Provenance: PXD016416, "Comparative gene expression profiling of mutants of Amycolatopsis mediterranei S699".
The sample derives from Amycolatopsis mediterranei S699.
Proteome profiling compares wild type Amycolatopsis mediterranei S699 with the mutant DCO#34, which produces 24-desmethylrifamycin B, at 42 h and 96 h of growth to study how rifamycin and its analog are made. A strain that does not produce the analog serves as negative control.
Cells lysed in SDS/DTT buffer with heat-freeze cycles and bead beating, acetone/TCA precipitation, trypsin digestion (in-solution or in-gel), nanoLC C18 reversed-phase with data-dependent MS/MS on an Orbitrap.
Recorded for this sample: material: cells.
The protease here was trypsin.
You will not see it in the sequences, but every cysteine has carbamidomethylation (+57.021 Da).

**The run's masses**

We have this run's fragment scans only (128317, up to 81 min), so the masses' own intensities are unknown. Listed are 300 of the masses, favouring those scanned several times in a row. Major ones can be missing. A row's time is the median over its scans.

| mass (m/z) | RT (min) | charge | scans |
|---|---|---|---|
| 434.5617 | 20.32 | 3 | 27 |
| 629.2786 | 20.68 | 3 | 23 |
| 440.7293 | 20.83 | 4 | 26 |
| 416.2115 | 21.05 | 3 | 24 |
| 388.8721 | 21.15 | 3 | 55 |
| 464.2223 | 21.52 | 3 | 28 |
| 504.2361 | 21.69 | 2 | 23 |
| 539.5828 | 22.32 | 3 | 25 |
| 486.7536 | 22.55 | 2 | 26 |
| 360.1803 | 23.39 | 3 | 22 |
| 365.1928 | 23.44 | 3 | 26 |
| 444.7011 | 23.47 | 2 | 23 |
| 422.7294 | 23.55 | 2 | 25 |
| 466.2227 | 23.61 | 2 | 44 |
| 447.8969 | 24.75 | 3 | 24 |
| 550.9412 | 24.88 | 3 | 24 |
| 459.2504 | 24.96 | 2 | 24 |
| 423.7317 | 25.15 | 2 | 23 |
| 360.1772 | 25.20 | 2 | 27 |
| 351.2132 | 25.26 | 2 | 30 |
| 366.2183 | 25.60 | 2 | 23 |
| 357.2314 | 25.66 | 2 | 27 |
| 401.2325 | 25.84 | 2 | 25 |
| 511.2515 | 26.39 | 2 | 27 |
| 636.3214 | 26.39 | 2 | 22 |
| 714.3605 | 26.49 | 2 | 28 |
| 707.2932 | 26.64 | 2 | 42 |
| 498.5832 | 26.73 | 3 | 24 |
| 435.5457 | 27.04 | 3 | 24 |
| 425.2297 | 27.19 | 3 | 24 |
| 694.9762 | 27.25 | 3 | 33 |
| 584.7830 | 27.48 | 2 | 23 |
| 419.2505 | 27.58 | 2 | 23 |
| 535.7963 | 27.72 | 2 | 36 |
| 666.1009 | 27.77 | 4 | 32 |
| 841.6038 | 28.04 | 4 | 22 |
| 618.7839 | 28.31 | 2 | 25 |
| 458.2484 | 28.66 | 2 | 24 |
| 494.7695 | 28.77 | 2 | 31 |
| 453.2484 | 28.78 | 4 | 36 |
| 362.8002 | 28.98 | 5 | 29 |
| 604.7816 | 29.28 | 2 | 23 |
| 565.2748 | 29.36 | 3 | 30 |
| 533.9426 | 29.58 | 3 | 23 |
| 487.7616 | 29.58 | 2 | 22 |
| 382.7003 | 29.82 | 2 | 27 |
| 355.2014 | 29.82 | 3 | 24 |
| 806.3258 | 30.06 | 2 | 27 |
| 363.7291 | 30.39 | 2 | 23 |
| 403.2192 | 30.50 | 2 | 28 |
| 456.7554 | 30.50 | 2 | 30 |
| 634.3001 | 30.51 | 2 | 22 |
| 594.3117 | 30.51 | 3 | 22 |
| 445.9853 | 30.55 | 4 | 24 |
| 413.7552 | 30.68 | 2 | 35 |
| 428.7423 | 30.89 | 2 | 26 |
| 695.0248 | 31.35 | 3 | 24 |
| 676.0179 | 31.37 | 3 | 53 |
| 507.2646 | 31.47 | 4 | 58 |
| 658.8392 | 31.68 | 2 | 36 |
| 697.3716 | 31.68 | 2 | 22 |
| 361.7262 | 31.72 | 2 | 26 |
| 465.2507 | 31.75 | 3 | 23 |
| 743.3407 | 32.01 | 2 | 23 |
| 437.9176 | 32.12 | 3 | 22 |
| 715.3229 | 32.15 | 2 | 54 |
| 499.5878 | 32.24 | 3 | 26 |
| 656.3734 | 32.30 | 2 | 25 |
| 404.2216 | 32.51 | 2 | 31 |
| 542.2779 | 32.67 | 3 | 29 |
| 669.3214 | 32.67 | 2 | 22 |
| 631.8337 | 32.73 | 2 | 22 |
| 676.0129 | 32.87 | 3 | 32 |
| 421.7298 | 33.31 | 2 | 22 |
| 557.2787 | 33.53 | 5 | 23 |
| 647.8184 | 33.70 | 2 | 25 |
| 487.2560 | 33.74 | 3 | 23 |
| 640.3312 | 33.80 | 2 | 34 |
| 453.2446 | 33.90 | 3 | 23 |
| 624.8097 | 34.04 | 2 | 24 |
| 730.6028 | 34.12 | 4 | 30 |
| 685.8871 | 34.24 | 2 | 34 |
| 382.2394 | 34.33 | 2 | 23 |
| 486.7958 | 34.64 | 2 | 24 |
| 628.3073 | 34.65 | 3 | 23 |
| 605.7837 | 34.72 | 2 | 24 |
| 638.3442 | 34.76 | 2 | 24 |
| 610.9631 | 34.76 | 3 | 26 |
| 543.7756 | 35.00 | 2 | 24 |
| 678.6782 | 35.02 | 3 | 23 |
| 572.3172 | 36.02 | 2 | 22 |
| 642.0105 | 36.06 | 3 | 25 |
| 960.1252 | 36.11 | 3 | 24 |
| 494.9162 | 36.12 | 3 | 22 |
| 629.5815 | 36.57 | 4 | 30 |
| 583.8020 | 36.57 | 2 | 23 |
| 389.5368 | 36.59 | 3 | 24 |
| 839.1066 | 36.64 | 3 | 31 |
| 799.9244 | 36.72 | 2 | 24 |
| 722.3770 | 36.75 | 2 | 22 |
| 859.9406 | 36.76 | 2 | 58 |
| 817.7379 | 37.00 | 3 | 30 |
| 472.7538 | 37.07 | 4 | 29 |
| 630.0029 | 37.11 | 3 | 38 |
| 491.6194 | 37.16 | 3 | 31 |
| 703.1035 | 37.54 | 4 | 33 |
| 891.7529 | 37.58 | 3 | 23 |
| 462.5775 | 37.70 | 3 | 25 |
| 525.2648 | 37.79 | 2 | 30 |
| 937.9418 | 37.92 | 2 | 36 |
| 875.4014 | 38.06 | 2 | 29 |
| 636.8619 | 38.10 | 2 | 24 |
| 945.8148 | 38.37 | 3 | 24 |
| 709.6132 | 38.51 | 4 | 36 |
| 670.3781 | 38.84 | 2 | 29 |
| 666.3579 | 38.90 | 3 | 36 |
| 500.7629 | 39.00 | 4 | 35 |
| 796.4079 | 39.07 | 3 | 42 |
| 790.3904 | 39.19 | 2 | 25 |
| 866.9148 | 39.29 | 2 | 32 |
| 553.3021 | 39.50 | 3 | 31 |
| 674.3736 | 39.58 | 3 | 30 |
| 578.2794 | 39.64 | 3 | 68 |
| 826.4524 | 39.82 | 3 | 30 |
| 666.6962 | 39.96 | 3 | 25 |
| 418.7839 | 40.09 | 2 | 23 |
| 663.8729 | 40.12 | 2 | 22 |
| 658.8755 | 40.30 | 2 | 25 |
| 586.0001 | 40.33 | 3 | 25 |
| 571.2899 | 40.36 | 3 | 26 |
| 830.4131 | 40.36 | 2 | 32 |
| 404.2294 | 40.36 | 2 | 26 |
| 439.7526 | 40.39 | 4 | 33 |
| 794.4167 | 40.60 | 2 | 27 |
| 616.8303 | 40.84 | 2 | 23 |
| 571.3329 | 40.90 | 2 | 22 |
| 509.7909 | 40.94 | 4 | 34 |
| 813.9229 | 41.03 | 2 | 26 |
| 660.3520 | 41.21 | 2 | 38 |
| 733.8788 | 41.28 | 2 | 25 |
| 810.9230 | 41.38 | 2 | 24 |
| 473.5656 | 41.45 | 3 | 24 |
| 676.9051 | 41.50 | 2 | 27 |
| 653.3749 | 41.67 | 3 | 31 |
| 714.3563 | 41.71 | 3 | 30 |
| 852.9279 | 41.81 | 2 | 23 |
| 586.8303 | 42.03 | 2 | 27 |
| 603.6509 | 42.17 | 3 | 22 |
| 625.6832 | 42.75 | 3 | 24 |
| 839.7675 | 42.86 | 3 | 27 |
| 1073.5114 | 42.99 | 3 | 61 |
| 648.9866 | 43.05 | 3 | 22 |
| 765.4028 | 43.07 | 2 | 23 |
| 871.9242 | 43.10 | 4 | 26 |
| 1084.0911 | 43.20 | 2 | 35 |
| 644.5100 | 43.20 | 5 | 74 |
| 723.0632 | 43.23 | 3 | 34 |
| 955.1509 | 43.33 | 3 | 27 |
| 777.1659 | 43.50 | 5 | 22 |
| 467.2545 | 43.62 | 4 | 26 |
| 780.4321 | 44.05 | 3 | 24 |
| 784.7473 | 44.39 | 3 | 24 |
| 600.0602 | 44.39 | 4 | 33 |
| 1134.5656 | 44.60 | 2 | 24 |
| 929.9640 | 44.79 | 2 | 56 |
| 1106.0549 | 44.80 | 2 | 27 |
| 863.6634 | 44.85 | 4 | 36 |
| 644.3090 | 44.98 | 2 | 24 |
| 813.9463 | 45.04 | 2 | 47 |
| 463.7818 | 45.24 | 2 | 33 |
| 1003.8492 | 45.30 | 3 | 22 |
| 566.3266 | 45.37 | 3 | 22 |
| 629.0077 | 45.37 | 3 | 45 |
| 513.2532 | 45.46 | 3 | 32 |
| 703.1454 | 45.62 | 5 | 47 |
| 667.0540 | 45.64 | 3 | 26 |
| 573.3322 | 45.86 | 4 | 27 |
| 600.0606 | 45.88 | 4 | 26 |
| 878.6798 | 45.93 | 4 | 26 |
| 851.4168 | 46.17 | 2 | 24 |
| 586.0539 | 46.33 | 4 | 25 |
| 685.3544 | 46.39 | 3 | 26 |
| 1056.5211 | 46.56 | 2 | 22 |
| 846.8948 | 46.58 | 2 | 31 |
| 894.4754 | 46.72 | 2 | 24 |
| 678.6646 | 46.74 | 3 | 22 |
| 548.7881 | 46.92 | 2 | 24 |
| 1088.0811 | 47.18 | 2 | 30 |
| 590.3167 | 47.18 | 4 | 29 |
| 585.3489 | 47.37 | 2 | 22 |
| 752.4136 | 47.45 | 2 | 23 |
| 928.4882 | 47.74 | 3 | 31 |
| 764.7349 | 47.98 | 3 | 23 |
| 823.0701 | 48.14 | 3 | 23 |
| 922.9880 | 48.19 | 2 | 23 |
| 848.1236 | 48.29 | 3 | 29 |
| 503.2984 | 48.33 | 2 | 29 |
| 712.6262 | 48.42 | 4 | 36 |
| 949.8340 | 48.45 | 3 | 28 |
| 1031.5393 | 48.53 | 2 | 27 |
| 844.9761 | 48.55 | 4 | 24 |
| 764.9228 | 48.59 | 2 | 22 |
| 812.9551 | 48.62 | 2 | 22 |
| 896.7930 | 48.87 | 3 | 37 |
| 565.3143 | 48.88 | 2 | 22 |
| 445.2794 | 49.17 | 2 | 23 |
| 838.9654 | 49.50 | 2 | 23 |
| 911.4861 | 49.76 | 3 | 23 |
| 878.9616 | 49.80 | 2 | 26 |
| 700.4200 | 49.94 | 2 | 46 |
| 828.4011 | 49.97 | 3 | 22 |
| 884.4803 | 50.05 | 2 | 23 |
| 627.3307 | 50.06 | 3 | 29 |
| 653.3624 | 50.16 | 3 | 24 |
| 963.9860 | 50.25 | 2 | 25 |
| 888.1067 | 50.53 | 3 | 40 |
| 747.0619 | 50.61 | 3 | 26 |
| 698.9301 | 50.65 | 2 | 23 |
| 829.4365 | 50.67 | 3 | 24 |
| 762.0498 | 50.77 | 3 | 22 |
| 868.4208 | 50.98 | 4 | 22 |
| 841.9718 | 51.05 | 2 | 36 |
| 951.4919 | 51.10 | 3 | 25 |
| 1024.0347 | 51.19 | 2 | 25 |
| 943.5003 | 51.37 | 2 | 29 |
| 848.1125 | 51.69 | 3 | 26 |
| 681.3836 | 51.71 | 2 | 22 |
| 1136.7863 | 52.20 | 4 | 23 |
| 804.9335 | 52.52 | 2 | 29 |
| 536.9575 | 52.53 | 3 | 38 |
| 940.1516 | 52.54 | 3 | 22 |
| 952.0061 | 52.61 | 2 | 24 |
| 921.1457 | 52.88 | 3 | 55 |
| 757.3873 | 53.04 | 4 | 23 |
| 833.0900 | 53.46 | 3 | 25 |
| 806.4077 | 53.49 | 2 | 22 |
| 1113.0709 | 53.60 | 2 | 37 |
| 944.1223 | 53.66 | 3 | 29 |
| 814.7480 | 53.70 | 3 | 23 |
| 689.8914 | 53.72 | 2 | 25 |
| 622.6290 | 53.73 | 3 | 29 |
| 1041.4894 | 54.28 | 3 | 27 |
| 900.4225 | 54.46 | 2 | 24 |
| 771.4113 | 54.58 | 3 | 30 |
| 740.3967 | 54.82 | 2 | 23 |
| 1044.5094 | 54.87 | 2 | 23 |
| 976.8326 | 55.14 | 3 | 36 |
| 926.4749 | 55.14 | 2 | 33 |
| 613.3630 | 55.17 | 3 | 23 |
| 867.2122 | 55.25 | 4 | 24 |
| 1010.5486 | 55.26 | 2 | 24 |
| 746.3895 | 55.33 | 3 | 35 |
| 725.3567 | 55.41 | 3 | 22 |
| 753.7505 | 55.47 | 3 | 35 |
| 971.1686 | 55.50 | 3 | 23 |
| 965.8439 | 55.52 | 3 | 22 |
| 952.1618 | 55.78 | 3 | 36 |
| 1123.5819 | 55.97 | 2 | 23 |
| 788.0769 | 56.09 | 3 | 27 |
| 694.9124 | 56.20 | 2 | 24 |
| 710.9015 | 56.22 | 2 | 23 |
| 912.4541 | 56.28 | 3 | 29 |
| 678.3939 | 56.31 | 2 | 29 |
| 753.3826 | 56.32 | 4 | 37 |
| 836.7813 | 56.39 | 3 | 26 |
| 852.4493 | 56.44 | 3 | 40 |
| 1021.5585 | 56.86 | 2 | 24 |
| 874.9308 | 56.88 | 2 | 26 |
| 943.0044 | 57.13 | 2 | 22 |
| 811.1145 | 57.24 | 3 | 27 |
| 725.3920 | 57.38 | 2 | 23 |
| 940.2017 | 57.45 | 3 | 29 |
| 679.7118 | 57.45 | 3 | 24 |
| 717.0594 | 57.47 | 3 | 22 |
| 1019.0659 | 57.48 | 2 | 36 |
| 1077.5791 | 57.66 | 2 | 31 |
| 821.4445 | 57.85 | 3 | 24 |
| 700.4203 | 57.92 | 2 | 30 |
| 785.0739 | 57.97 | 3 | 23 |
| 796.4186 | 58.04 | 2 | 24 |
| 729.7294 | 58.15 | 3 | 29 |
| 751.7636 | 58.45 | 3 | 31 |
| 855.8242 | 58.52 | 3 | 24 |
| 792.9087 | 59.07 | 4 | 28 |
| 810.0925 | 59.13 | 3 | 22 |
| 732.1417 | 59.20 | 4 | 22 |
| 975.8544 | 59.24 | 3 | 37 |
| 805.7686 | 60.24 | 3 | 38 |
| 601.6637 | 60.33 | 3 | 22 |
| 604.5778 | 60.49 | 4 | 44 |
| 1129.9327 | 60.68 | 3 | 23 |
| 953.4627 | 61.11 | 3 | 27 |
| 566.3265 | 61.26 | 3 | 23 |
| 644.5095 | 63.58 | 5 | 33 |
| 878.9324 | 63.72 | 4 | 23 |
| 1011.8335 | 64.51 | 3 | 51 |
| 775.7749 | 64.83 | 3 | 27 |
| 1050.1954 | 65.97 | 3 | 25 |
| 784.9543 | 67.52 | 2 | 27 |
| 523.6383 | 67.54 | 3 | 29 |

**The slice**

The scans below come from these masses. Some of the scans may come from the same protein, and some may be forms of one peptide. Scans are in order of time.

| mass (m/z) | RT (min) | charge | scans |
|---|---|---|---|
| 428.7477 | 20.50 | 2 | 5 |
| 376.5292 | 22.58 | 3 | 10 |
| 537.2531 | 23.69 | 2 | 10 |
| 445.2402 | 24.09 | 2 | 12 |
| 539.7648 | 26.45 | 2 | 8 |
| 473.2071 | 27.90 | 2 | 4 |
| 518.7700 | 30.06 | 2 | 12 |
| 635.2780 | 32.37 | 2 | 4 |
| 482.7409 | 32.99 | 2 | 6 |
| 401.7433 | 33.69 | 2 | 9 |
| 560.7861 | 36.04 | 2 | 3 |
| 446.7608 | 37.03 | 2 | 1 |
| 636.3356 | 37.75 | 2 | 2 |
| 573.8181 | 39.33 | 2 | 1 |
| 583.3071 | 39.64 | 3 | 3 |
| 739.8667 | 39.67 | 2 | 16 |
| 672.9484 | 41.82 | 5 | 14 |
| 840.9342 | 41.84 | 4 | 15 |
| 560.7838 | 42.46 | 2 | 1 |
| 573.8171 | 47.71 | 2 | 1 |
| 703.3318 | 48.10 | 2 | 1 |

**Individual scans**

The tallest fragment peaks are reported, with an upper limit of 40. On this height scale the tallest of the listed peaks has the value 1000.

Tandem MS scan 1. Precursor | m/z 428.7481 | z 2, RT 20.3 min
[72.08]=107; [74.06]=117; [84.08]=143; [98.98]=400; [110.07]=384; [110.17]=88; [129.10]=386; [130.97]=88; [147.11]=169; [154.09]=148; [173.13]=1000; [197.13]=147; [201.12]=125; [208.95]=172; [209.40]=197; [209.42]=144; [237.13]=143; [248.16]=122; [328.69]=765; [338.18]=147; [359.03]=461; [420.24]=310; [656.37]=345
Likeliest peptide: TVHVTATK (0.99)
Source protein: Aconitate hydratase A (RAM_25225, A0A9R0NZK6)
Fragment ions: 72.08 imm V, 74.06 a1+, 84.08 imm K-NH3, 110.07 imm H, 129.10 y1-H2O+, 147.11 y1+, 173.13 a2+, 201.12 b2+, 237.13 VH internal, 248.16 y2+, 328.69 y6++, 338.18 b3+, 420.24 y4+, 656.37 y6+

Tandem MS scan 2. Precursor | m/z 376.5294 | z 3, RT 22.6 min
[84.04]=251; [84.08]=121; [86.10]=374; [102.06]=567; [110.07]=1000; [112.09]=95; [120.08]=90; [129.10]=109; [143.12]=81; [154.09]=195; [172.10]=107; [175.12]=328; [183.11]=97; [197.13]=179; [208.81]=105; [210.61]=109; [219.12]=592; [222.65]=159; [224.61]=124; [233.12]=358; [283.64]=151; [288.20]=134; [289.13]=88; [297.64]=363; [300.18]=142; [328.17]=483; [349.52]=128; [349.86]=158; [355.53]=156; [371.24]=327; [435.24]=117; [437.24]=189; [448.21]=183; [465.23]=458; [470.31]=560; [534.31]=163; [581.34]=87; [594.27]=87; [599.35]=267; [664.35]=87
Likeliest peptide: RGNHEVM(ox)IR (0.99)
Source protein: Aconitate hydratase A (RAM_25225, A0A9R0NZK6)
Fragment ions: 84.04 imm E-H2O, 86.10 imm L/I, 102.06 imm E, 110.07 imm H, 112.09 imm R-NH3, 175.12 y1+, 224.61 b4-NH3++, 233.12 b4++, 289.13 b5-NH3++, 297.64 b5++, 300.18 a3+, 328.17 b3+, 371.24 y3-CH4SO+, 435.24 y3+, 437.24 a4+, 448.21 b4-NH3+, 465.23 b4+, 470.31 y4-CH4SO+, 534.31 y4+, 594.27 b5+, 599.35 y5-CH4SO+

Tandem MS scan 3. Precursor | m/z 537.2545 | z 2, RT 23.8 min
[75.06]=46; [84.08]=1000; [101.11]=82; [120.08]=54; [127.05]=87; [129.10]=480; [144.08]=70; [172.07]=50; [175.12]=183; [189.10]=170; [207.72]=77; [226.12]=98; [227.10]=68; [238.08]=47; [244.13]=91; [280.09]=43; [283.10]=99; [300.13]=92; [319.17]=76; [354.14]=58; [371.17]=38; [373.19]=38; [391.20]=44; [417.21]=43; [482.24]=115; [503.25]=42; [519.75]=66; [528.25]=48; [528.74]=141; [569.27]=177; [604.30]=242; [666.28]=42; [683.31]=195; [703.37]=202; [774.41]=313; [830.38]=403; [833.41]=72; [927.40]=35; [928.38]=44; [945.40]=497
Likeliest peptide: KDFNSYGSR (0.99)
Source protein: Aconitate hydratase A (RAM_25225, A0A9R0NZK6)
Fragment ions: 84.08 imm K-NH3, 101.11 a1+, 120.08 imm F, 175.12 y1+, 226.12 b2-H2O+, 227.10 b2-NH3+, 244.13 b2+, 319.17 y3+, 373.19 b3-H2O+, 391.20 b3+, 482.24 y4+, 528.25 precursor-H2O++, 528.74 precursor-NH3++, 569.27 y5+, 666.28 y6-NH3+, 683.31 y6+, 830.38 y7+, 927.40 y8-H2O+, 928.38 y8-NH3+, 945.40 y8+

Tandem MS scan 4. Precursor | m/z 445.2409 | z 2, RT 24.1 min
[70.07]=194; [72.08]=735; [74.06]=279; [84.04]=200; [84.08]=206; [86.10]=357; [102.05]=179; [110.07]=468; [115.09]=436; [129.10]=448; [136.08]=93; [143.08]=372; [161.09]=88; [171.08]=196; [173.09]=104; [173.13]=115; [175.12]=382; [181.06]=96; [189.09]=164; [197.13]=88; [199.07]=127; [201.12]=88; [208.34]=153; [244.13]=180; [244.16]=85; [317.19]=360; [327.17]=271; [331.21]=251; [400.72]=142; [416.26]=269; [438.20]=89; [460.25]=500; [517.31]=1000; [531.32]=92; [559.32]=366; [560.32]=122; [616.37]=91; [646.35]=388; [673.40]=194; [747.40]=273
Likeliest peptide: AATSVEGVR (0.99)
Source protein: Long-chain-fatty-acid--CoA ligase (RAM_42335, A0A9R0UDG6)
Fragment ions: 72.08 imm V, 74.06 imm T, 84.04 imm E-H2O, 102.05 imm E, 115.09 a2+, 143.08 b2+, 175.12 y1+, 244.13 b3+, 331.21 y3+, 400.72 y8-H2O++, 460.25 y4+, 559.32 y5+, 646.35 y6+, 747.40 y7+
Likely also present: ESGVTVAAR, 2+, precursor 445.24. Ions: 317.19 y3+, 416.26 y4+, 517.31 y5+, 616.37 y6+, 673.40 y7+

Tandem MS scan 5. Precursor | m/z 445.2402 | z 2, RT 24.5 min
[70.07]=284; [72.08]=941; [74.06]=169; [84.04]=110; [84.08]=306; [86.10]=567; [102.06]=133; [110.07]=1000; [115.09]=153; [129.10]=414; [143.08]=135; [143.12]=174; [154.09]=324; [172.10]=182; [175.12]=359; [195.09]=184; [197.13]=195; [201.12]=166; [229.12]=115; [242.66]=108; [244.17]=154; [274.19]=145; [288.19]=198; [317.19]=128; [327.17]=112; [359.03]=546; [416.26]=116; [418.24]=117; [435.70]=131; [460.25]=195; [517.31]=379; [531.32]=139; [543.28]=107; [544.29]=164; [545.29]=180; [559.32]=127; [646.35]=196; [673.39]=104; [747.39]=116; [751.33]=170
The same precursor as scan 4 and at about the same time. The peaks in common include scan 4's b2+, y1+, y4+, y5+, y6+ and y7+.
Likeliest peptide: AATSVEGVR (0.99)
Source protein: Long-chain-fatty-acid--CoA ligase (RAM_42335, A0A9R0UDG6)
Fragment ions: 72.08 imm V, 74.06 imm T, 84.04 imm E-H2O, 102.06 imm E, 115.09 a2+, 143.08 b2+, 175.12 y1+, 274.19 y2+, 460.25 y4+, 559.32 y5+, 646.35 y6+, 747.39 y7+
Likely also present: ESGVTVAAR, 2+, precursor 445.24. Ions: 317.19 y3+, 416.26 y4+, 517.31 y5+, 673.39 y7+

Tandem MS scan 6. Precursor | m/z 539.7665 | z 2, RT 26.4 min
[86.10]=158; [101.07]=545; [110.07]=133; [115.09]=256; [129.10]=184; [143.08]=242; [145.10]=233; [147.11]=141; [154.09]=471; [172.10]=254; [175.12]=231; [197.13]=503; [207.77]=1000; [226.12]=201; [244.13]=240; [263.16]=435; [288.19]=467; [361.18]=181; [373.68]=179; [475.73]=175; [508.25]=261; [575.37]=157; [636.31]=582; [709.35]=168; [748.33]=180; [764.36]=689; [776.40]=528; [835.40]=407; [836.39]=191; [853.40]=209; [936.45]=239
Likeliest peptide: AATAQQFADR (0.99)
Source protein: Long-chain-fatty-acid--CoA ligase (RAM_42335, A0A9R0UDG6)
Fragment ions: 101.07 imm Q, 115.09 a2+, 143.08 b2+, 175.12 y1+, 226.12 b3-H2O+, 244.13 b3+, 361.18 y3+, 373.68 y6-H2O++, 508.25 y4+, 636.31 y5+, 764.36 y6+, 835.40 y7+, 936.45 y8+

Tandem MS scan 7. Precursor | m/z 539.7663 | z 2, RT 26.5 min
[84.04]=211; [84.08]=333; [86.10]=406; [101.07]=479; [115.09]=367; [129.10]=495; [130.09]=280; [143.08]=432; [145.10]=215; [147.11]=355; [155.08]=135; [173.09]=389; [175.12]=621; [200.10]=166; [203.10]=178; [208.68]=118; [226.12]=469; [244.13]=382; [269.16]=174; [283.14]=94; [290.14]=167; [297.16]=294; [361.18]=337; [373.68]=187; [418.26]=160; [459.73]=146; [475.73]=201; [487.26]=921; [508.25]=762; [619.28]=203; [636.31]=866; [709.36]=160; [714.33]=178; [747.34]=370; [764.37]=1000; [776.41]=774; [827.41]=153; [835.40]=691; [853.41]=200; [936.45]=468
Same precursor as scan 6 and at about the same time. Shared peaks include scan 6's b3+, y1+, y3+, y4+, y5+, y6+, y7+ and y8+.
Likeliest peptide: AATAQQFADR (0.99)
Source protein: Long-chain-fatty-acid--CoA ligase (RAM_42335, A0A9R0UDG6)
Fragment ions: 84.04 imm Q-NH3, 101.07 imm Q, 115.09 a2+, 143.08 b2+, 145.10 AT-CO internal, 155.08 AT-H2O internal, 173.09 AT internal, 175.12 y1+, 200.10 AQ internal, 226.12 b3-H2O+, 244.13 b3+, 290.14 y2+, 297.16 b4-H2O+, 361.18 y3+, 373.68 y6-H2O++, 459.73 y8-H2O++, 508.25 y4+, 619.28 y5-NH3+, 636.31 y5+, 747.34 y6-NH3+, 764.37 y6+, 835.40 y7+, 936.45 y8+

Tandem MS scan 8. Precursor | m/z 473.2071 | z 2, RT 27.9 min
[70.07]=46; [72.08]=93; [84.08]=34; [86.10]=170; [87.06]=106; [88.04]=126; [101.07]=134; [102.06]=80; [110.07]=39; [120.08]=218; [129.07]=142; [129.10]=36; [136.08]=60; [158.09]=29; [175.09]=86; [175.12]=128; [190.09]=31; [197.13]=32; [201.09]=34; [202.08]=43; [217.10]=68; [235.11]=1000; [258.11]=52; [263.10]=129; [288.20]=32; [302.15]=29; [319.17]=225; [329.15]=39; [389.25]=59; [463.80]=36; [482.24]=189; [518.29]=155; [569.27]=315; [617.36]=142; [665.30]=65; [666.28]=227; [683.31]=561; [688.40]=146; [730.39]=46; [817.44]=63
Against scan 3, this peptide measures about 128.09 Da lighter. The peaks in common include scan 3's y1+, y3+, y4+, y5+ and y6+. Shifted by that mass: that scan's b3+ to 263.10 (b2+ here).
Likeliest peptide: DFNSYGSR (0.99)
Source protein: Aconitate hydratase A (RAM_25225, A0A9R0NZK6)
Fragment ions: 87.06 imm N, 88.04 a1+, 120.08 imm F, 136.08 imm Y, 158.09 y1-NH3+, 175.12 y1+, 202.08 NS internal, 235.11 a2+, 263.10 b2+, 302.15 y3-NH3+, 319.17 y3+, 482.24 y4+, 569.27 y5+, 665.30 y6-H2O+, 666.28 y6-NH3+, 683.31 y6+
Likely also present: GAEAVETIR, 2+, precursor 473.25. Ions: 129.07 b2+, 258.11 b3+, 288.20 y2+, 329.15 b4+, 389.25 y3+, 518.29 y4+, 617.36 y5+, 688.40 y6+, 817.44 y7+

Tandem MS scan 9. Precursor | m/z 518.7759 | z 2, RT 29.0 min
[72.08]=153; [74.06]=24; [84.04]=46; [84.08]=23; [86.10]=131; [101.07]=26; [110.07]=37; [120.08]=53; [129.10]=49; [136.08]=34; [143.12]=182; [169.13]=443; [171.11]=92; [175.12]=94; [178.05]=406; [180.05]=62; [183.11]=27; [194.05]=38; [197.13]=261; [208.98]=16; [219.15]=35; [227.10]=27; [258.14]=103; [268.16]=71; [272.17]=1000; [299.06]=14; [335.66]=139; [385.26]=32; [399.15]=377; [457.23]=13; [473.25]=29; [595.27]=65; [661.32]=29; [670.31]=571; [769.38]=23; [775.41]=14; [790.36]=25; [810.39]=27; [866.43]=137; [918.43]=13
Likeliest peptide: AVPVPEGDPR (0.99)
Source protein: Long-chain-fatty-acid--CoA ligase (RAM_42335, A0A9R0UDG6)
Fragment ions: 72.08 imm V, 84.04 imm E-H2O, 143.12 a2+, 169.13 VP-CO internal, 171.11 b2+, 175.12 y1+, 197.13 VP internal, 227.10 PE internal, 268.16 b3+, 272.17 y2+, 335.66 y6++, 399.15 PEGD internal, 595.27 PVPEGD internal, 670.31 y6+, 769.38 y7+, 866.43 y8+

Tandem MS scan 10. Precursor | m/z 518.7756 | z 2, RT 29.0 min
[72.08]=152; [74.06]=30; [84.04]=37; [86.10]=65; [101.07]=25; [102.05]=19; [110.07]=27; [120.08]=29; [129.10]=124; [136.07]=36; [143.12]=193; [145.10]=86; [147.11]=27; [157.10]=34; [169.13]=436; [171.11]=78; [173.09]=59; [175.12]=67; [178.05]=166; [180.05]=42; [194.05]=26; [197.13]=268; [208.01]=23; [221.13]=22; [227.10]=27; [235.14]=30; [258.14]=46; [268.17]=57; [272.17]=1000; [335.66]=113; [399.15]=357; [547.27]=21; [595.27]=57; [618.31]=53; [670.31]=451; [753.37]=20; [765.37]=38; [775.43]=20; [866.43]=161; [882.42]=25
Same precursor as scan 9 and at about the same time. Shared peaks include scan 9's b2+, b3+, y1+, y2+, y6+, y6++ and y8+.
Likeliest peptide: AVPVPEGDPR (0.99)
Source protein: Long-chain-fatty-acid--CoA ligase (RAM_42335, A0A9R0UDG6)
Fragment ions: 72.08 imm V, 84.04 imm E-H2O, 102.05 imm E, 143.12 a2+, 169.13 VP-CO internal, 171.11 b2+, 175.12 y1+, 197.13 VP internal, 227.10 PE internal, 268.17 b3+, 272.17 y2+, 335.66 y6++, 399.15 PEGD internal, 595.27 PVPEGD internal, 670.31 y6+, 765.37 b8+, 866.43 y8+

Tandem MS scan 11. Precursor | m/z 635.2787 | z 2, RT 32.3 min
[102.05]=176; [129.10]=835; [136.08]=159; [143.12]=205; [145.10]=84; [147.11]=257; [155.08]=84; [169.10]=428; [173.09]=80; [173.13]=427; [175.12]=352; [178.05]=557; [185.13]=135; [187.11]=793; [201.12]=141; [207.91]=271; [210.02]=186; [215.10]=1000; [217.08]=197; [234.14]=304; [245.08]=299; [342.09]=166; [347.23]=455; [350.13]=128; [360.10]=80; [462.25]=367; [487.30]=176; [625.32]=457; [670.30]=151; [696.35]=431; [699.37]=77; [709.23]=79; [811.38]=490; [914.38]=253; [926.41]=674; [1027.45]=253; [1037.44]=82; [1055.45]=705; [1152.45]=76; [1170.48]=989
Likeliest peptide: VDEDDAYDLSK (0.99)
Source protein: Long-chain-fatty-acid--CoA ligase (RAM_42335, A0A9R0UDG6)
Fragment ions: 102.05 imm E, 129.10 y1-H2O+, 136.08 imm Y, 147.11 y1+, 173.13 LS-CO internal, 187.11 a2+, 201.12 LS internal, 215.10 b2+, 217.08 DE-CO internal, 234.14 y2+, 245.08 DE internal, 342.09 DED-H2O internal, 347.23 y3+, 350.13 DAY internal, 360.10 DED internal, 462.25 y4+, 625.32 y5+, 696.35 y6+, 811.38 y7+, 926.41 y8+, 1037.44 y9-H2O+, 1055.45 y9+, 1152.45 y10-H2O+, 1170.48 y10+

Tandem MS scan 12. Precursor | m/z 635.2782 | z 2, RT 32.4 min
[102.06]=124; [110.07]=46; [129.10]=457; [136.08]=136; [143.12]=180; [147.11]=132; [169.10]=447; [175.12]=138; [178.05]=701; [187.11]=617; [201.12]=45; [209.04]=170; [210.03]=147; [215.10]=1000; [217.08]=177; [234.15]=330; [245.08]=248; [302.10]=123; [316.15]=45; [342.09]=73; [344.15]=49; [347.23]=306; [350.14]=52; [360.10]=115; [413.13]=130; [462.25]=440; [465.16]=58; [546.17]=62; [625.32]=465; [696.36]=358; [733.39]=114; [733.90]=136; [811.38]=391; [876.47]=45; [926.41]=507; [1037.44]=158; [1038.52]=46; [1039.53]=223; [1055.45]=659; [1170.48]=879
Same precursor as scan 11 and at about the same time. Shared peaks include that scan's y3+, y4+, y5+, y6+, y7+, y8+, y9+ and y10+.
Likeliest peptide: VDEDDAYDLSK (0.99)
Source protein: Long-chain-fatty-acid--CoA ligase (RAM_42335, A0A9R0UDG6)
Fragment ions: 102.06 imm E, 129.10 y1-H2O+, 136.08 imm Y, 147.11 y1+, 187.11 a2+, 201.12 LS internal, 215.10 b2+, 217.08 DE-CO internal, 234.15 y2+, 245.08 DE internal, 302.10 DDA internal, 316.15 a3+, 342.09 DED-H2O internal, 344.15 b3+, 347.23 y3+, 350.14 DAY internal, 360.10 DED internal, 462.25 y4+, 465.16 DDAY internal, 625.32 y5+, 696.36 y6+, 811.38 y7+, 926.41 y8+, 1037.44 y9-H2O+, 1055.45 y9+, 1170.48 y10+

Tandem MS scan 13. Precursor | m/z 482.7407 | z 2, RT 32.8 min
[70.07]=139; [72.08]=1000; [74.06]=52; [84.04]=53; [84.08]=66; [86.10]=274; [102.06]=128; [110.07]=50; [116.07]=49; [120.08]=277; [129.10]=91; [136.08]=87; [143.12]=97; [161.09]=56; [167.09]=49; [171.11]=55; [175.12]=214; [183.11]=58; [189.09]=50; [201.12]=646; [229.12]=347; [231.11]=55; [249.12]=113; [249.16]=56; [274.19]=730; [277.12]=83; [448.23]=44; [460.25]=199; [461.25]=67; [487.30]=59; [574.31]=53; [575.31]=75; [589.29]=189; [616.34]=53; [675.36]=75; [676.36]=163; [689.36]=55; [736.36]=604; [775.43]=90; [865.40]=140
Likeliest peptide: VEFEADVR (0.99)
Source protein: Aconitate hydratase A (RAM_25225, A0A9R0NZK6)
Fragment ions: 72.08 imm V, 84.04 imm E-H2O, 102.06 imm E, 120.08 imm F, 175.12 y1+, 201.12 a2+, 229.12 b2+, 249.12 EF-CO internal, 274.19 y2+, 277.12 EF internal, 460.25 y4+, 589.29 y5+, 736.36 y6+, 865.40 y7+

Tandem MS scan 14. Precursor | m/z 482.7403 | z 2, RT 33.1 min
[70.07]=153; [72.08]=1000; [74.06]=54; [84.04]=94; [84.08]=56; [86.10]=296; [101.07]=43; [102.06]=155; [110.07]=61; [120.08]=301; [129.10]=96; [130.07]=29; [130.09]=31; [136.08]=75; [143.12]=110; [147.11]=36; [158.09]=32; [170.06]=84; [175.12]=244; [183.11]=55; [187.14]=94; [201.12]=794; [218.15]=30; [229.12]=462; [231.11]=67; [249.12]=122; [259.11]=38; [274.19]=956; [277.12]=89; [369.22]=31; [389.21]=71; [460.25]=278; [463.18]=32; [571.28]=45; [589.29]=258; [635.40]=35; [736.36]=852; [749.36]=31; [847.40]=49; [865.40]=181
The same precursor as scan 13 and at about the same time. Recurring here: scan 13's b2+, y1+, y2+, y4+, y5+, y6+ and y7+.
Likeliest peptide: VEFEADVR (0.99)
Source protein: Aconitate hydratase A (RAM_25225, A0A9R0NZK6)
Fragment ions: 72.08 imm V, 84.04 imm E-H2O, 102.06 imm E, 120.08 imm F, 158.09 y1-NH3+, 175.12 y1+, 201.12 a2+, 229.12 b2+, 249.12 EF-CO internal, 259.11 EF-H2O internal, 274.19 y2+, 277.12 EF internal, 389.21 y3+, 460.25 y4+, 463.18 FEAD internal, 571.28 y5-H2O+, 589.29 y5+, 736.36 y6+, 865.40 y7+

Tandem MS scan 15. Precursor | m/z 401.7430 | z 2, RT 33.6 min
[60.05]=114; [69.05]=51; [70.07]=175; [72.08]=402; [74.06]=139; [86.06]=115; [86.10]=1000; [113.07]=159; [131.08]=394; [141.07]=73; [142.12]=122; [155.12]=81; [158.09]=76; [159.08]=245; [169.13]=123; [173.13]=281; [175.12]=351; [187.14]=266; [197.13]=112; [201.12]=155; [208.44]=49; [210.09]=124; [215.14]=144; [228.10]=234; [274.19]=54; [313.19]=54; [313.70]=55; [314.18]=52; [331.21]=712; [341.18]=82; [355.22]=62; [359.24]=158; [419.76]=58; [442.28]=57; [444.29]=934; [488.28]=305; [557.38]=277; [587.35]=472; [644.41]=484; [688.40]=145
Likeliest peptide: GTSLLGVR (0.99)
Source protein: Aconitate hydratase A (RAM_25225, A0A9R0NZK6)
Fragment ions: 60.05 imm S, 72.08 imm V, 74.06 imm T, 86.10 imm L/I, 131.08 a2+, 141.07 b2-H2O+, 158.09 y1-NH3+, 159.08 b2+, 173.13 SL-CO internal, 175.12 y1+, 201.12 SL internal, 228.10 b3-H2O+, 274.19 y2+, 313.70 y6-H2O++, 314.18 y3-NH3+, 331.21 y3+, 341.18 b4-H2O+, 444.29 y4+, 557.38 y5+, 644.41 y6+
Likely also present: LTVEALR, 2+, precursor 401.25. Ions: 215.14 b2+, 359.24 y3+, 488.28 y4+, 587.35 y5+, 688.40 y6+

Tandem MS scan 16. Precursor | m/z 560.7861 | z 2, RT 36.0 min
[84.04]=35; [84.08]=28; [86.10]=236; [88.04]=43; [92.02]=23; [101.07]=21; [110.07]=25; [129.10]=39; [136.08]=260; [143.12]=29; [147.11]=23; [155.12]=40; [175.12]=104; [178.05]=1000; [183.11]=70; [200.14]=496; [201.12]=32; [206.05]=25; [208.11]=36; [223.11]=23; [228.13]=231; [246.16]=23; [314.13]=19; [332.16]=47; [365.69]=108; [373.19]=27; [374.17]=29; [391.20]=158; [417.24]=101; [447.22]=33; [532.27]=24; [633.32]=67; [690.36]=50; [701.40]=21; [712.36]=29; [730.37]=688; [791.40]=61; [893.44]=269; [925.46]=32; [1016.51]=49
Likeliest peptide: NLYPTDIER (0.99)
Source protein: Long-chain-fatty-acid--CoA ligase (RAM_42335, A0A9R0UDG6)
Fragment ions: 84.04 imm E-H2O, 86.10 imm L/I, 88.04 imm D, 136.08 imm Y, 175.12 y1+, 200.14 a2+, 228.13 b2+, 314.13 PTD internal, 365.69 y6++, 373.19 b3-H2O+, 374.17 b3-NH3+, 391.20 b3+, 417.24 y3+, 447.22 y7++, 532.27 y4+, 633.32 y5+, 712.36 y6-H2O+, 730.37 y6+, 893.44 y7+

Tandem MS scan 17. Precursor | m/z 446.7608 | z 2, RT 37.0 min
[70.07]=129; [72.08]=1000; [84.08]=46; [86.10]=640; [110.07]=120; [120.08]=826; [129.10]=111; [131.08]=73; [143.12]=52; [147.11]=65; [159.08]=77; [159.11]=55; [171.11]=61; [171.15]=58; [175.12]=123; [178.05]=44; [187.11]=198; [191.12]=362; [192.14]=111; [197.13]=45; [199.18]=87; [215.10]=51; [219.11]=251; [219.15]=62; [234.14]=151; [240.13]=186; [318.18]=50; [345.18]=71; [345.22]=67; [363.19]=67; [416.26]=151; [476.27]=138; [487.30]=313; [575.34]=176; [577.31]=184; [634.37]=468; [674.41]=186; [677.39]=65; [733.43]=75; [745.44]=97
Likeliest peptide: FAVVLESK (0.99)
Source protein: Long-chain-fatty-acid--CoA ligase (RAM_42335, A0A9R0UDG6)
Fragment ions: 72.08 imm V, 84.08 imm K-NH3, 86.10 imm L/I, 120.08 imm F, 129.10 y1-H2O+, 143.12 AV-CO internal, 147.11 y1+, 171.11 AV internal, 191.12 a2+, 219.11 b2+, 234.14 y2+, 318.18 b3+, 345.18 y3-H2O+, 363.19 y3+, 476.27 y4+, 575.34 y5+, 674.41 y6+, 745.44 y7+
Likely also present: ASVFAAGLR, 2+, precursor 446.26. Ions: 159.08 b2+, 175.12 y1+, 345.22 y3+, 416.26 y4+, 487.30 y5+, 634.37 y6+, 733.43 y7+

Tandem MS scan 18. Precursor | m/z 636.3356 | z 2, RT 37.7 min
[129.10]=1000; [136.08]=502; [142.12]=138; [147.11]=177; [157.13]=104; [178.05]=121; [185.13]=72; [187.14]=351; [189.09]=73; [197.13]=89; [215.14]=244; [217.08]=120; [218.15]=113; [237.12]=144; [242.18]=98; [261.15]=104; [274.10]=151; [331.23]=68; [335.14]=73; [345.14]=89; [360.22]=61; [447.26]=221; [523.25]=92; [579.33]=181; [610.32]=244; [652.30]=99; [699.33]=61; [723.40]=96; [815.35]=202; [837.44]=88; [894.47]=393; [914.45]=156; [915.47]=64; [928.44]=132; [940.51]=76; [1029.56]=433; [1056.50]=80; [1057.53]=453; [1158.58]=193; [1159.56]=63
Likeliest peptide: ITYGNLYSNVK (0.99)
Source protein: Long-chain-fatty-acid--CoA ligase (RAM_42335, A0A9R0UDG6)
Fragment ions: 129.10 y1-H2O+, 136.08 imm Y, 147.11 y1+, 187.14 a2+, 197.13 b2-H2O+, 215.14 b2+, 335.14 YGN internal, 360.22 y3+, 447.26 y4+, 610.32 y5+, 723.40 y6+, 837.44 y7+, 894.47 y8+, 1057.53 y9+, 1158.58 y10+
Likely also present: TDGALYEFDNK, 2+, precursor 636.79. Ions: 217.08 b2+, 261.15 y2+, 274.10 b3+, 345.14 b4+, 523.25 y4+, 652.30 y5+, 815.35 y6+, 928.44 y7+, 1056.50 y9+

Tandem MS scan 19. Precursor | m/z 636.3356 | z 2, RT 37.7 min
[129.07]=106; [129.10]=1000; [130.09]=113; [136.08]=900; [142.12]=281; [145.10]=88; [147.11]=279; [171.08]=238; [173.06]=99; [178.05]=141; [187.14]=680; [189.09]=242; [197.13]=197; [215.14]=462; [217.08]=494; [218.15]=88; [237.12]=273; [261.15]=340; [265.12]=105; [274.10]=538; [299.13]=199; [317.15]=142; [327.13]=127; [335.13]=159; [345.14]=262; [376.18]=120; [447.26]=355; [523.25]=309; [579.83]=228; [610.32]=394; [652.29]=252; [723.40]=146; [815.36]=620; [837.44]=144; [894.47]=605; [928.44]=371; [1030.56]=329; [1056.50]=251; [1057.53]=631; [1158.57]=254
Same precursor as scan 18 and at about the same time. Recurring here: that scan's y1+, y4+, y5+, y6+, y7+, y8+, y9+ and y10+.
Likeliest peptide: ITYGNLYSNVK (0.99)
Source protein: Long-chain-fatty-acid--CoA ligase (RAM_42335, A0A9R0UDG6)
Fragment ions: 129.10 y1-H2O+, 130.09 y1-NH3+, 136.08 imm Y, 147.11 y1+, 187.14 a2+, 197.13 b2-H2O+, 215.14 b2+, 237.12 TY-CO internal, 265.12 TY internal, 335.13 YGN internal, 447.26 y4+, 610.32 y5+, 723.40 y6+, 837.44 y7+, 894.47 y8+, 1057.53 y9+, 1158.57 y10+
Likely also present: TDGALYEFDNK, 2+, precursor 636.79. Ions: 217.08 b2+, 261.15 y2+, 274.10 b3+, 345.14 b4+, 376.18 y3+, 523.25 y4+, 652.29 y5+, 815.36 y6+, 928.44 y7+, 1056.50 y9+

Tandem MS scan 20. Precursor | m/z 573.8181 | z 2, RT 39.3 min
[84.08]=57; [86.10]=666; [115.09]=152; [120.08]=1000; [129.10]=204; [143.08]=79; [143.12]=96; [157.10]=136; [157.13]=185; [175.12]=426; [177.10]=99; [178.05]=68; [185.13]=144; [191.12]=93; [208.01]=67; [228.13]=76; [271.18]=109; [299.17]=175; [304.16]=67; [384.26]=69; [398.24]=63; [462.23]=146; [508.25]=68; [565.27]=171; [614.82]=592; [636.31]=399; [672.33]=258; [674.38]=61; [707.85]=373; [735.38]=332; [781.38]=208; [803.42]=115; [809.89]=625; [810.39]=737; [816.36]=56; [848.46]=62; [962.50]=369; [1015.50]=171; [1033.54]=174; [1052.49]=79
Likeliest peptide: IAGGLVAGGFER (0.99)
Source protein: Long-chain-fatty-acid--CoA ligase (RAM_42335, A0A9R0UDG6)
Fragment ions: 86.10 imm L/I, 120.08 imm F, 157.13 a2+, 175.12 y1+, 185.13 b2+, 228.13 GGL internal, 271.18 a4+, 299.17 b4+, 304.16 y2+, 508.25 y4+, 565.27 y5+, 636.31 y6+, 735.38 y7+, 848.46 y8+, 962.50 y10+, 1033.54 y11+
Likely also present: VGFADGRPDEVLTADR, 3+, precursor 573.29. Ions: 157.10 b2+, 462.23 y4+, 674.38 y6+, 803.42 y7+, 1015.50 y9+

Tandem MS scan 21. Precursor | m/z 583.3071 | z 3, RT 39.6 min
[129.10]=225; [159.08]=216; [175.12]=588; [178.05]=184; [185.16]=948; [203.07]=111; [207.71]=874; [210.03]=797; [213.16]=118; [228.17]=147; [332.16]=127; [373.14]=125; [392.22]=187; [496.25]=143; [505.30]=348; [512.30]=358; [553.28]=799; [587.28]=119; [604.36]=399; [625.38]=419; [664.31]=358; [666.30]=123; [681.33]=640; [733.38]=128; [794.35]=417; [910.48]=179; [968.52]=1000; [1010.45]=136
Likeliest peptide: LRNQLLDDVQGGYTR (0.99)
Source protein: Aconitate hydratase A (RAM_25225, A0A9R0NZK6)
Fragment ions: 175.12 y1+, 332.16 y6-H2O++, 496.25 y4+, 512.30 b4+, 553.28 y5+, 625.38 b5+, 664.31 y6-NH3+, 681.33 y6+, 968.52 b8+, 1010.45 y9+

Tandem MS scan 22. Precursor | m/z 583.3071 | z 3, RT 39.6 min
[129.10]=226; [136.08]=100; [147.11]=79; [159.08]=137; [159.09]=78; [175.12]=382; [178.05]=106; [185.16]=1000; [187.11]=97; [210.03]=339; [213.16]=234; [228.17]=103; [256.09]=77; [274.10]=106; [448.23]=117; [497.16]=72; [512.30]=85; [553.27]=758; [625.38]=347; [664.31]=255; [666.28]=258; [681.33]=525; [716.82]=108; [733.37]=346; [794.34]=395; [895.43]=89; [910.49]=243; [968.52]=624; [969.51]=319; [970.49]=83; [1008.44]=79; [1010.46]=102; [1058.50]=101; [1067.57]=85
Same precursor as scan 21 and at about the same time. Shared peaks include scan 21's b4+, b5+, b8+, y1+, y5+, y6+ and y9+.
Likeliest peptide: LRNQLLDDVQGGYTR (0.99)
Source protein: Aconitate hydratase A (RAM_25225, A0A9R0NZK6)
Fragment ions: 136.08 imm Y, 175.12 y1+, 512.30 b4+, 553.27 y5+, 625.38 b5+, 664.31 y6-NH3+, 681.33 y6+, 895.43 y8+, 968.52 b8+, 1010.46 y9+, 1067.57 b9+

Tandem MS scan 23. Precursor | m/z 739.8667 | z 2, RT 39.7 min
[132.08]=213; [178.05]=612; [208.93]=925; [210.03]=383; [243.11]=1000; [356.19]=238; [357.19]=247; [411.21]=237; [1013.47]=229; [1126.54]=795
Likeliest peptide: NQLLDDVQGGYTR (0.60)
Source protein: Aconitate hydratase A (RAM_25225, A0A9R0NZK6), if the peptide is right
Fragment ions: 243.11 b2+, 356.19 b3+

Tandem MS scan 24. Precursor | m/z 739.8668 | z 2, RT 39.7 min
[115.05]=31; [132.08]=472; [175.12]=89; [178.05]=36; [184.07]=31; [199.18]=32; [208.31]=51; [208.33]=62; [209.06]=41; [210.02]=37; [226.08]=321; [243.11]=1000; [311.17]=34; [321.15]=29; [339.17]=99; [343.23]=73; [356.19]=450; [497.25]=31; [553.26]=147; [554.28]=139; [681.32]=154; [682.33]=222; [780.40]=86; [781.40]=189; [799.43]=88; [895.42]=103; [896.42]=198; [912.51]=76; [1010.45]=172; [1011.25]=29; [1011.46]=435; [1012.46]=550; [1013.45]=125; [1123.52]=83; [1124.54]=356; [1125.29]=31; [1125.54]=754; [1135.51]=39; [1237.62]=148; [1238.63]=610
Relative to scan 21, the neutral mass is about 269.18 Da lighter. The peaks in common include scan 21's y1+, y5+, y6+ and y9+. Shifted by that mass: that scan's b4+ to 243.11 (b2+ here), b5+ to 356.19 (b3+ here).
Likeliest peptide: NQLLDDVQGGYTR (0.99)
Source protein: Aconitate hydratase A (RAM_25225, A0A9R0NZK6)
Fragment ions: 175.12 y1+, 226.08 b2-NH3+, 243.11 b2+, 339.17 b3-NH3+, 356.19 b3+, 553.26 y5+, 681.32 y6+, 780.40 y7+, 895.42 y8+, 1010.45 y9+, 1123.52 y10+

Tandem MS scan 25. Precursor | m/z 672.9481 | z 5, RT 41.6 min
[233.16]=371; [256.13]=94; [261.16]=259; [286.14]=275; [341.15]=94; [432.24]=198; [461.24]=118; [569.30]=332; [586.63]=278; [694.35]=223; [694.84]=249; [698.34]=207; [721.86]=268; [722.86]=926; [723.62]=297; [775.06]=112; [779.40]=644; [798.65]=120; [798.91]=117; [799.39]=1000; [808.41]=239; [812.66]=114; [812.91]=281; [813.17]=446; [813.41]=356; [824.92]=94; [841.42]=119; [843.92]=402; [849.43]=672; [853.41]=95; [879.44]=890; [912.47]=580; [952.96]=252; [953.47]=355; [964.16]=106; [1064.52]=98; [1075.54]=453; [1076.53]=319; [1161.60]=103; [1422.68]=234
Likeliest peptide: LGDSVTTDHISPAGAIKPGTPAAQYLTEHGVEK (0.90)
Source protein: Aconitate hydratase A (RAM_25225, A0A9R0NZK6)
Fragment ions: 256.13 SPA internal, 286.14 b3+, 432.24 y4+, 569.30 y5+, 698.34 y6+, 721.86 y13++, 799.39 y7+, 849.43 y16++, 912.47 y8+, 1075.54 y9+, 1161.60 y23++, 1422.68 b15+

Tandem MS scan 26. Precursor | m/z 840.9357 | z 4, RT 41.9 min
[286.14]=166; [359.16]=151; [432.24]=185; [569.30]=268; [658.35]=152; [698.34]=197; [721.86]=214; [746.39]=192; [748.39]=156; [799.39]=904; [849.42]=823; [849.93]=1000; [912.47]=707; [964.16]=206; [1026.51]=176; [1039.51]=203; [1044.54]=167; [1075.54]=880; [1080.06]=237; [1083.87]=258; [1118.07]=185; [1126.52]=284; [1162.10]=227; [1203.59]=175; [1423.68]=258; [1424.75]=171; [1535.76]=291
Same neutral mass as scan 25, in a different charge state and at about the same time. The peaks in common include scan 25's y4+, y5+, y6+, y7+, y8+, y9+, y13++ and y16++.
Likeliest peptide: LGDSVTTDHISPAGAIKPGTPAAQYLTEHGVEK (0.90)
Source protein: Aconitate hydratase A (RAM_25225, A0A9R0NZK6)
Fragment ions: 286.14 b3+, 359.16 GDSV internal, 432.24 y4+, 569.30 y5+, 698.34 y6+, 721.86 y13++, 799.39 y7+, 849.42 y16++, 849.93 y16++ isotope, 912.47 y8+, 1039.51 b10+, 1075.54 y9+, 1118.07 y22++, 1126.52 b11+, 1203.59 y10+, 1535.76 b16+

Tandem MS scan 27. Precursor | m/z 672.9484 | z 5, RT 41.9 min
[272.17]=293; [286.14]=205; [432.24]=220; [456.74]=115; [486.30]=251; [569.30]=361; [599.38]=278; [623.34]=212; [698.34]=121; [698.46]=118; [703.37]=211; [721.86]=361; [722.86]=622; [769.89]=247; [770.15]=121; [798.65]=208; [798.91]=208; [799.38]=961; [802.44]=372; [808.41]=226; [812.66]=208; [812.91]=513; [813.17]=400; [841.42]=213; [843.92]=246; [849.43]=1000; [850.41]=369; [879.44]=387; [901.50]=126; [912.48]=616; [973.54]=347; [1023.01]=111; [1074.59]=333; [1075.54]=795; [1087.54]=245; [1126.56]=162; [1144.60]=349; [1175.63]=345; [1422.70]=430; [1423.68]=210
The same precursor as scan 25 and at about the same time. The peaks in common include that scan's y4+, y5+, y6+, y7+, y8+, y9+, y13++ and y16++.
Likeliest peptide: LGDSVTTDHISPAGAIKPGTPAAQYLTEHGVEK (0.90)
Source protein: Aconitate hydratase A (RAM_25225, A0A9R0NZK6)
Fragment ions: 286.14 b3+, 432.24 y4+, 456.74 y8++, 569.30 y5+, 698.34 y6+, 721.86 y13++, 799.38 y7+, 849.43 y16++, 912.48 y8+, 1075.54 y9+, 1422.70 b15+

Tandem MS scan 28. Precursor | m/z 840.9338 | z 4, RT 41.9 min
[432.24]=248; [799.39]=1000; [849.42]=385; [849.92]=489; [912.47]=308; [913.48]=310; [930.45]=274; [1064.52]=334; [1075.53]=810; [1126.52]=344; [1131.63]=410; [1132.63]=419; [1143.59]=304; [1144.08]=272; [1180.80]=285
The same neutral mass as scan 27, at another charge and at about the same time. The peaks in common include scan 27's y4+, y7+, y8+, y9+ and y16++.
Likeliest peptide: LGDSVTTDHISPAGAIKPGTPAAQYLTEHGVEK (0.60)
Source protein: Aconitate hydratase A (RAM_25225, A0A9R0NZK6), if the peptide is right
Fragment ions: 432.24 y4+, 799.39 y7+, 849.42 y16++, 849.92 y16++ isotope, 912.47 y8+, 913.48 y17++, 1075.53 y9+, 1126.52 b11+, 1143.59 b24++

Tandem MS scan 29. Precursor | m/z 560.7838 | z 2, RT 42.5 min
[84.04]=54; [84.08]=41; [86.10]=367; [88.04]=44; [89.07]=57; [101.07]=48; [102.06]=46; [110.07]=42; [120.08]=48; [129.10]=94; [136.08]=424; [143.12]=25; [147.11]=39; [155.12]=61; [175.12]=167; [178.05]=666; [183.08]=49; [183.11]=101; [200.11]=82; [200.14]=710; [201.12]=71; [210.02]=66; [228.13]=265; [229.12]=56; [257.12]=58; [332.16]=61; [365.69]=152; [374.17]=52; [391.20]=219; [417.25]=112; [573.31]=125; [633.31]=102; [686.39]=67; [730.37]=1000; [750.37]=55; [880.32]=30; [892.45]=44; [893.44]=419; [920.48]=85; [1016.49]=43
Same precursor as scan 16, but 6 min later. Shared peaks include scan 16's b2+, b3+, y1+, y3+, y5+, y6+, y6++ and y7+.
Likeliest peptide: NLYPTDIER (0.99)
Source protein: Long-chain-fatty-acid--CoA ligase (RAM_42335, A0A9R0UDG6)
Fragment ions: 84.04 imm E-H2O, 86.10 imm L/I, 88.04 imm D, 102.06 imm E, 136.08 imm Y, 175.12 y1+, 200.14 a2+, 201.12 DI-CO internal, 228.13 b2+, 229.12 DI internal, 365.69 y6++, 374.17 b3-NH3+, 391.20 b3+, 417.25 y3+, 633.31 y5+, 730.37 y6+, 893.44 y7+

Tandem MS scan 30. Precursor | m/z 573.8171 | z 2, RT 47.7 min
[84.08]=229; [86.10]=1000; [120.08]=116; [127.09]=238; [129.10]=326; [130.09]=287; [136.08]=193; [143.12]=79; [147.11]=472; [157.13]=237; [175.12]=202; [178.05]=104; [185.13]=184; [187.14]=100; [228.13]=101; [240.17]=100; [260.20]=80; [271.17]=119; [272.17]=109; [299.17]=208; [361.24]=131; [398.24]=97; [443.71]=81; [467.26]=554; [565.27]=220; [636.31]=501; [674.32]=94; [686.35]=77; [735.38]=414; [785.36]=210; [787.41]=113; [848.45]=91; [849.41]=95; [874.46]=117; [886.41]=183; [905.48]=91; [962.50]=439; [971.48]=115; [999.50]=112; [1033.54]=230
Same precursor as scan 20, but 8 min later. The peaks in common include scan 20's b4+, y1+, y5+, y6+, y7+, y8+, y10+ and y11+.
Likeliest peptide: IAGGLVAGGFER (0.99)
Source protein: Long-chain-fatty-acid--CoA ligase (RAM_42335, A0A9R0UDG6)
Fragment ions: 86.10 imm L/I, 120.08 imm F, 157.13 a2+, 175.12 y1+, 185.13 b2+, 228.13 GGL internal, 271.17 a4+, 299.17 b4+, 565.27 y5+, 636.31 y6+, 735.38 y7+, 848.45 y8+, 905.48 y9+, 962.50 y10+, 1033.54 y11+

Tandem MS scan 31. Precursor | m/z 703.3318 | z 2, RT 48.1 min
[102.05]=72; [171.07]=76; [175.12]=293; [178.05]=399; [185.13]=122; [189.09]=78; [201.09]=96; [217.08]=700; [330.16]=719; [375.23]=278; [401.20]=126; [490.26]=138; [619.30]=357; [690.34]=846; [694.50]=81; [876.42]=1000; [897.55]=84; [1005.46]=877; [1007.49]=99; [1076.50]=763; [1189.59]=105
Likeliest peptide: TDLAEWAEDTVR (0.99)
Source protein: Long-chain-fatty-acid--CoA ligase (RAM_42335, A0A9R0UDG6)
Fragment ions: 102.05 imm E, 175.12 y1+, 185.13 LA internal, 189.09 a2+, 201.09 AE internal, 217.08 b2+, 330.16 b3+, 375.23 y3+, 401.20 b4+, 490.26 y4+, 619.30 y5+, 690.34 y6+, 876.42 y7+, 1005.46 y8+, 1076.50 y9+, 1189.59 y10+

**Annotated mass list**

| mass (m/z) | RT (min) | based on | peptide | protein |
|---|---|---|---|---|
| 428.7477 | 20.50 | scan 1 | TVHVTATK | Aconitate hydratase A (A0A9R0NZK6) |
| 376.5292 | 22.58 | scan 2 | RGNHEVM(ox)IR | Aconitate hydratase A (A0A9R0NZK6) |
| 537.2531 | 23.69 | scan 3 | KDFNSYGSR | Aconitate hydratase A (A0A9R0NZK6) |
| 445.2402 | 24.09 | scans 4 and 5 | AATSVEGVR | Long-chain-fatty-acid--CoA ligase (A0A9R0UDG6) |
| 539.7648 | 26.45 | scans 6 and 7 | AATAQQFADR | Long-chain-fatty-acid--CoA ligase (A0A9R0UDG6) |
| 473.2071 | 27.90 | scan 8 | DFNSYGSR | Aconitate hydratase A (A0A9R0NZK6) |
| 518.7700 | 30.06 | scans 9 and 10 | AVPVPEGDPR | Long-chain-fatty-acid--CoA ligase (A0A9R0UDG6) |
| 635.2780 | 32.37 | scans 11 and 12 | VDEDDAYDLSK | Long-chain-fatty-acid--CoA ligase (A0A9R0UDG6) |
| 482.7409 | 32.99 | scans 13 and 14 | VEFEADVR | Aconitate hydratase A (A0A9R0NZK6) |
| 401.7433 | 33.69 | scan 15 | GTSLLGVR | Aconitate hydratase A (A0A9R0NZK6) |
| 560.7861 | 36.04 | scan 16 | NLYPTDIER | Long-chain-fatty-acid--CoA ligase (A0A9R0UDG6) |
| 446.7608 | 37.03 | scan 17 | FAVVLESK | Long-chain-fatty-acid--CoA ligase (A0A9R0UDG6) |
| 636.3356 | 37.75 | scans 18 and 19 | ITYGNLYSNVK | Long-chain-fatty-acid--CoA ligase (A0A9R0UDG6) |
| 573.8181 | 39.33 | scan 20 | IAGGLVAGGFER | Long-chain-fatty-acid--CoA ligase (A0A9R0UDG6) |
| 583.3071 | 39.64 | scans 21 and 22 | LRNQLLDDVQGGYTR | Aconitate hydratase A (A0A9R0NZK6) |
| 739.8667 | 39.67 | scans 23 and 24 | NQLLDDVQGGYTR | Aconitate hydratase A (A0A9R0NZK6) |
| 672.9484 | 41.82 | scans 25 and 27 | LGDSVTTDHISPAGAIKPGTPAAQYLTEHGVEK | Aconitate hydratase A (A0A9R0NZK6) |
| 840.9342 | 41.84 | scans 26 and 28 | LGDSVTTDHISPAGAIKPGTPAAQYLTEHGVEK | Aconitate hydratase A (A0A9R0NZK6) |
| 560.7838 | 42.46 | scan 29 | NLYPTDIER | Long-chain-fatty-acid--CoA ligase (A0A9R0UDG6) |
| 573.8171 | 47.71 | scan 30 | IAGGLVAGGFER | Long-chain-fatty-acid--CoA ligase (A0A9R0UDG6) |
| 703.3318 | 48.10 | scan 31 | TDLAEWAEDTVR | Long-chain-fatty-acid--CoA ligase (A0A9R0UDG6) |

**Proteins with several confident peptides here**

- Scans 1, 2, 3, 8, 13, 14, 15, 21, 22, 24, 25, 26 and 27: 9 peptides of Aconitate hydratase A (RAM_25225, A0A9R0NZK6). These scans cover residues 708-758, 766-780, 826-833, 891-898 and 904-911 of its 937 residues. Scans 23 and 28 may belong here too.
- Scans 4, 5, 6, 7, 9, 10, 11, 12, 16, 17, 18, 19, 20, 29, 30 and 31: 9 peptides of Long-chain-fatty-acid--CoA ligase (RAM_42335, A0A9R0UDG6). These scans cover residues 44-55, 93-104, 198-208, 293-303, 374-383, 478-495, 513-520 and 569-578 of its 585 residues.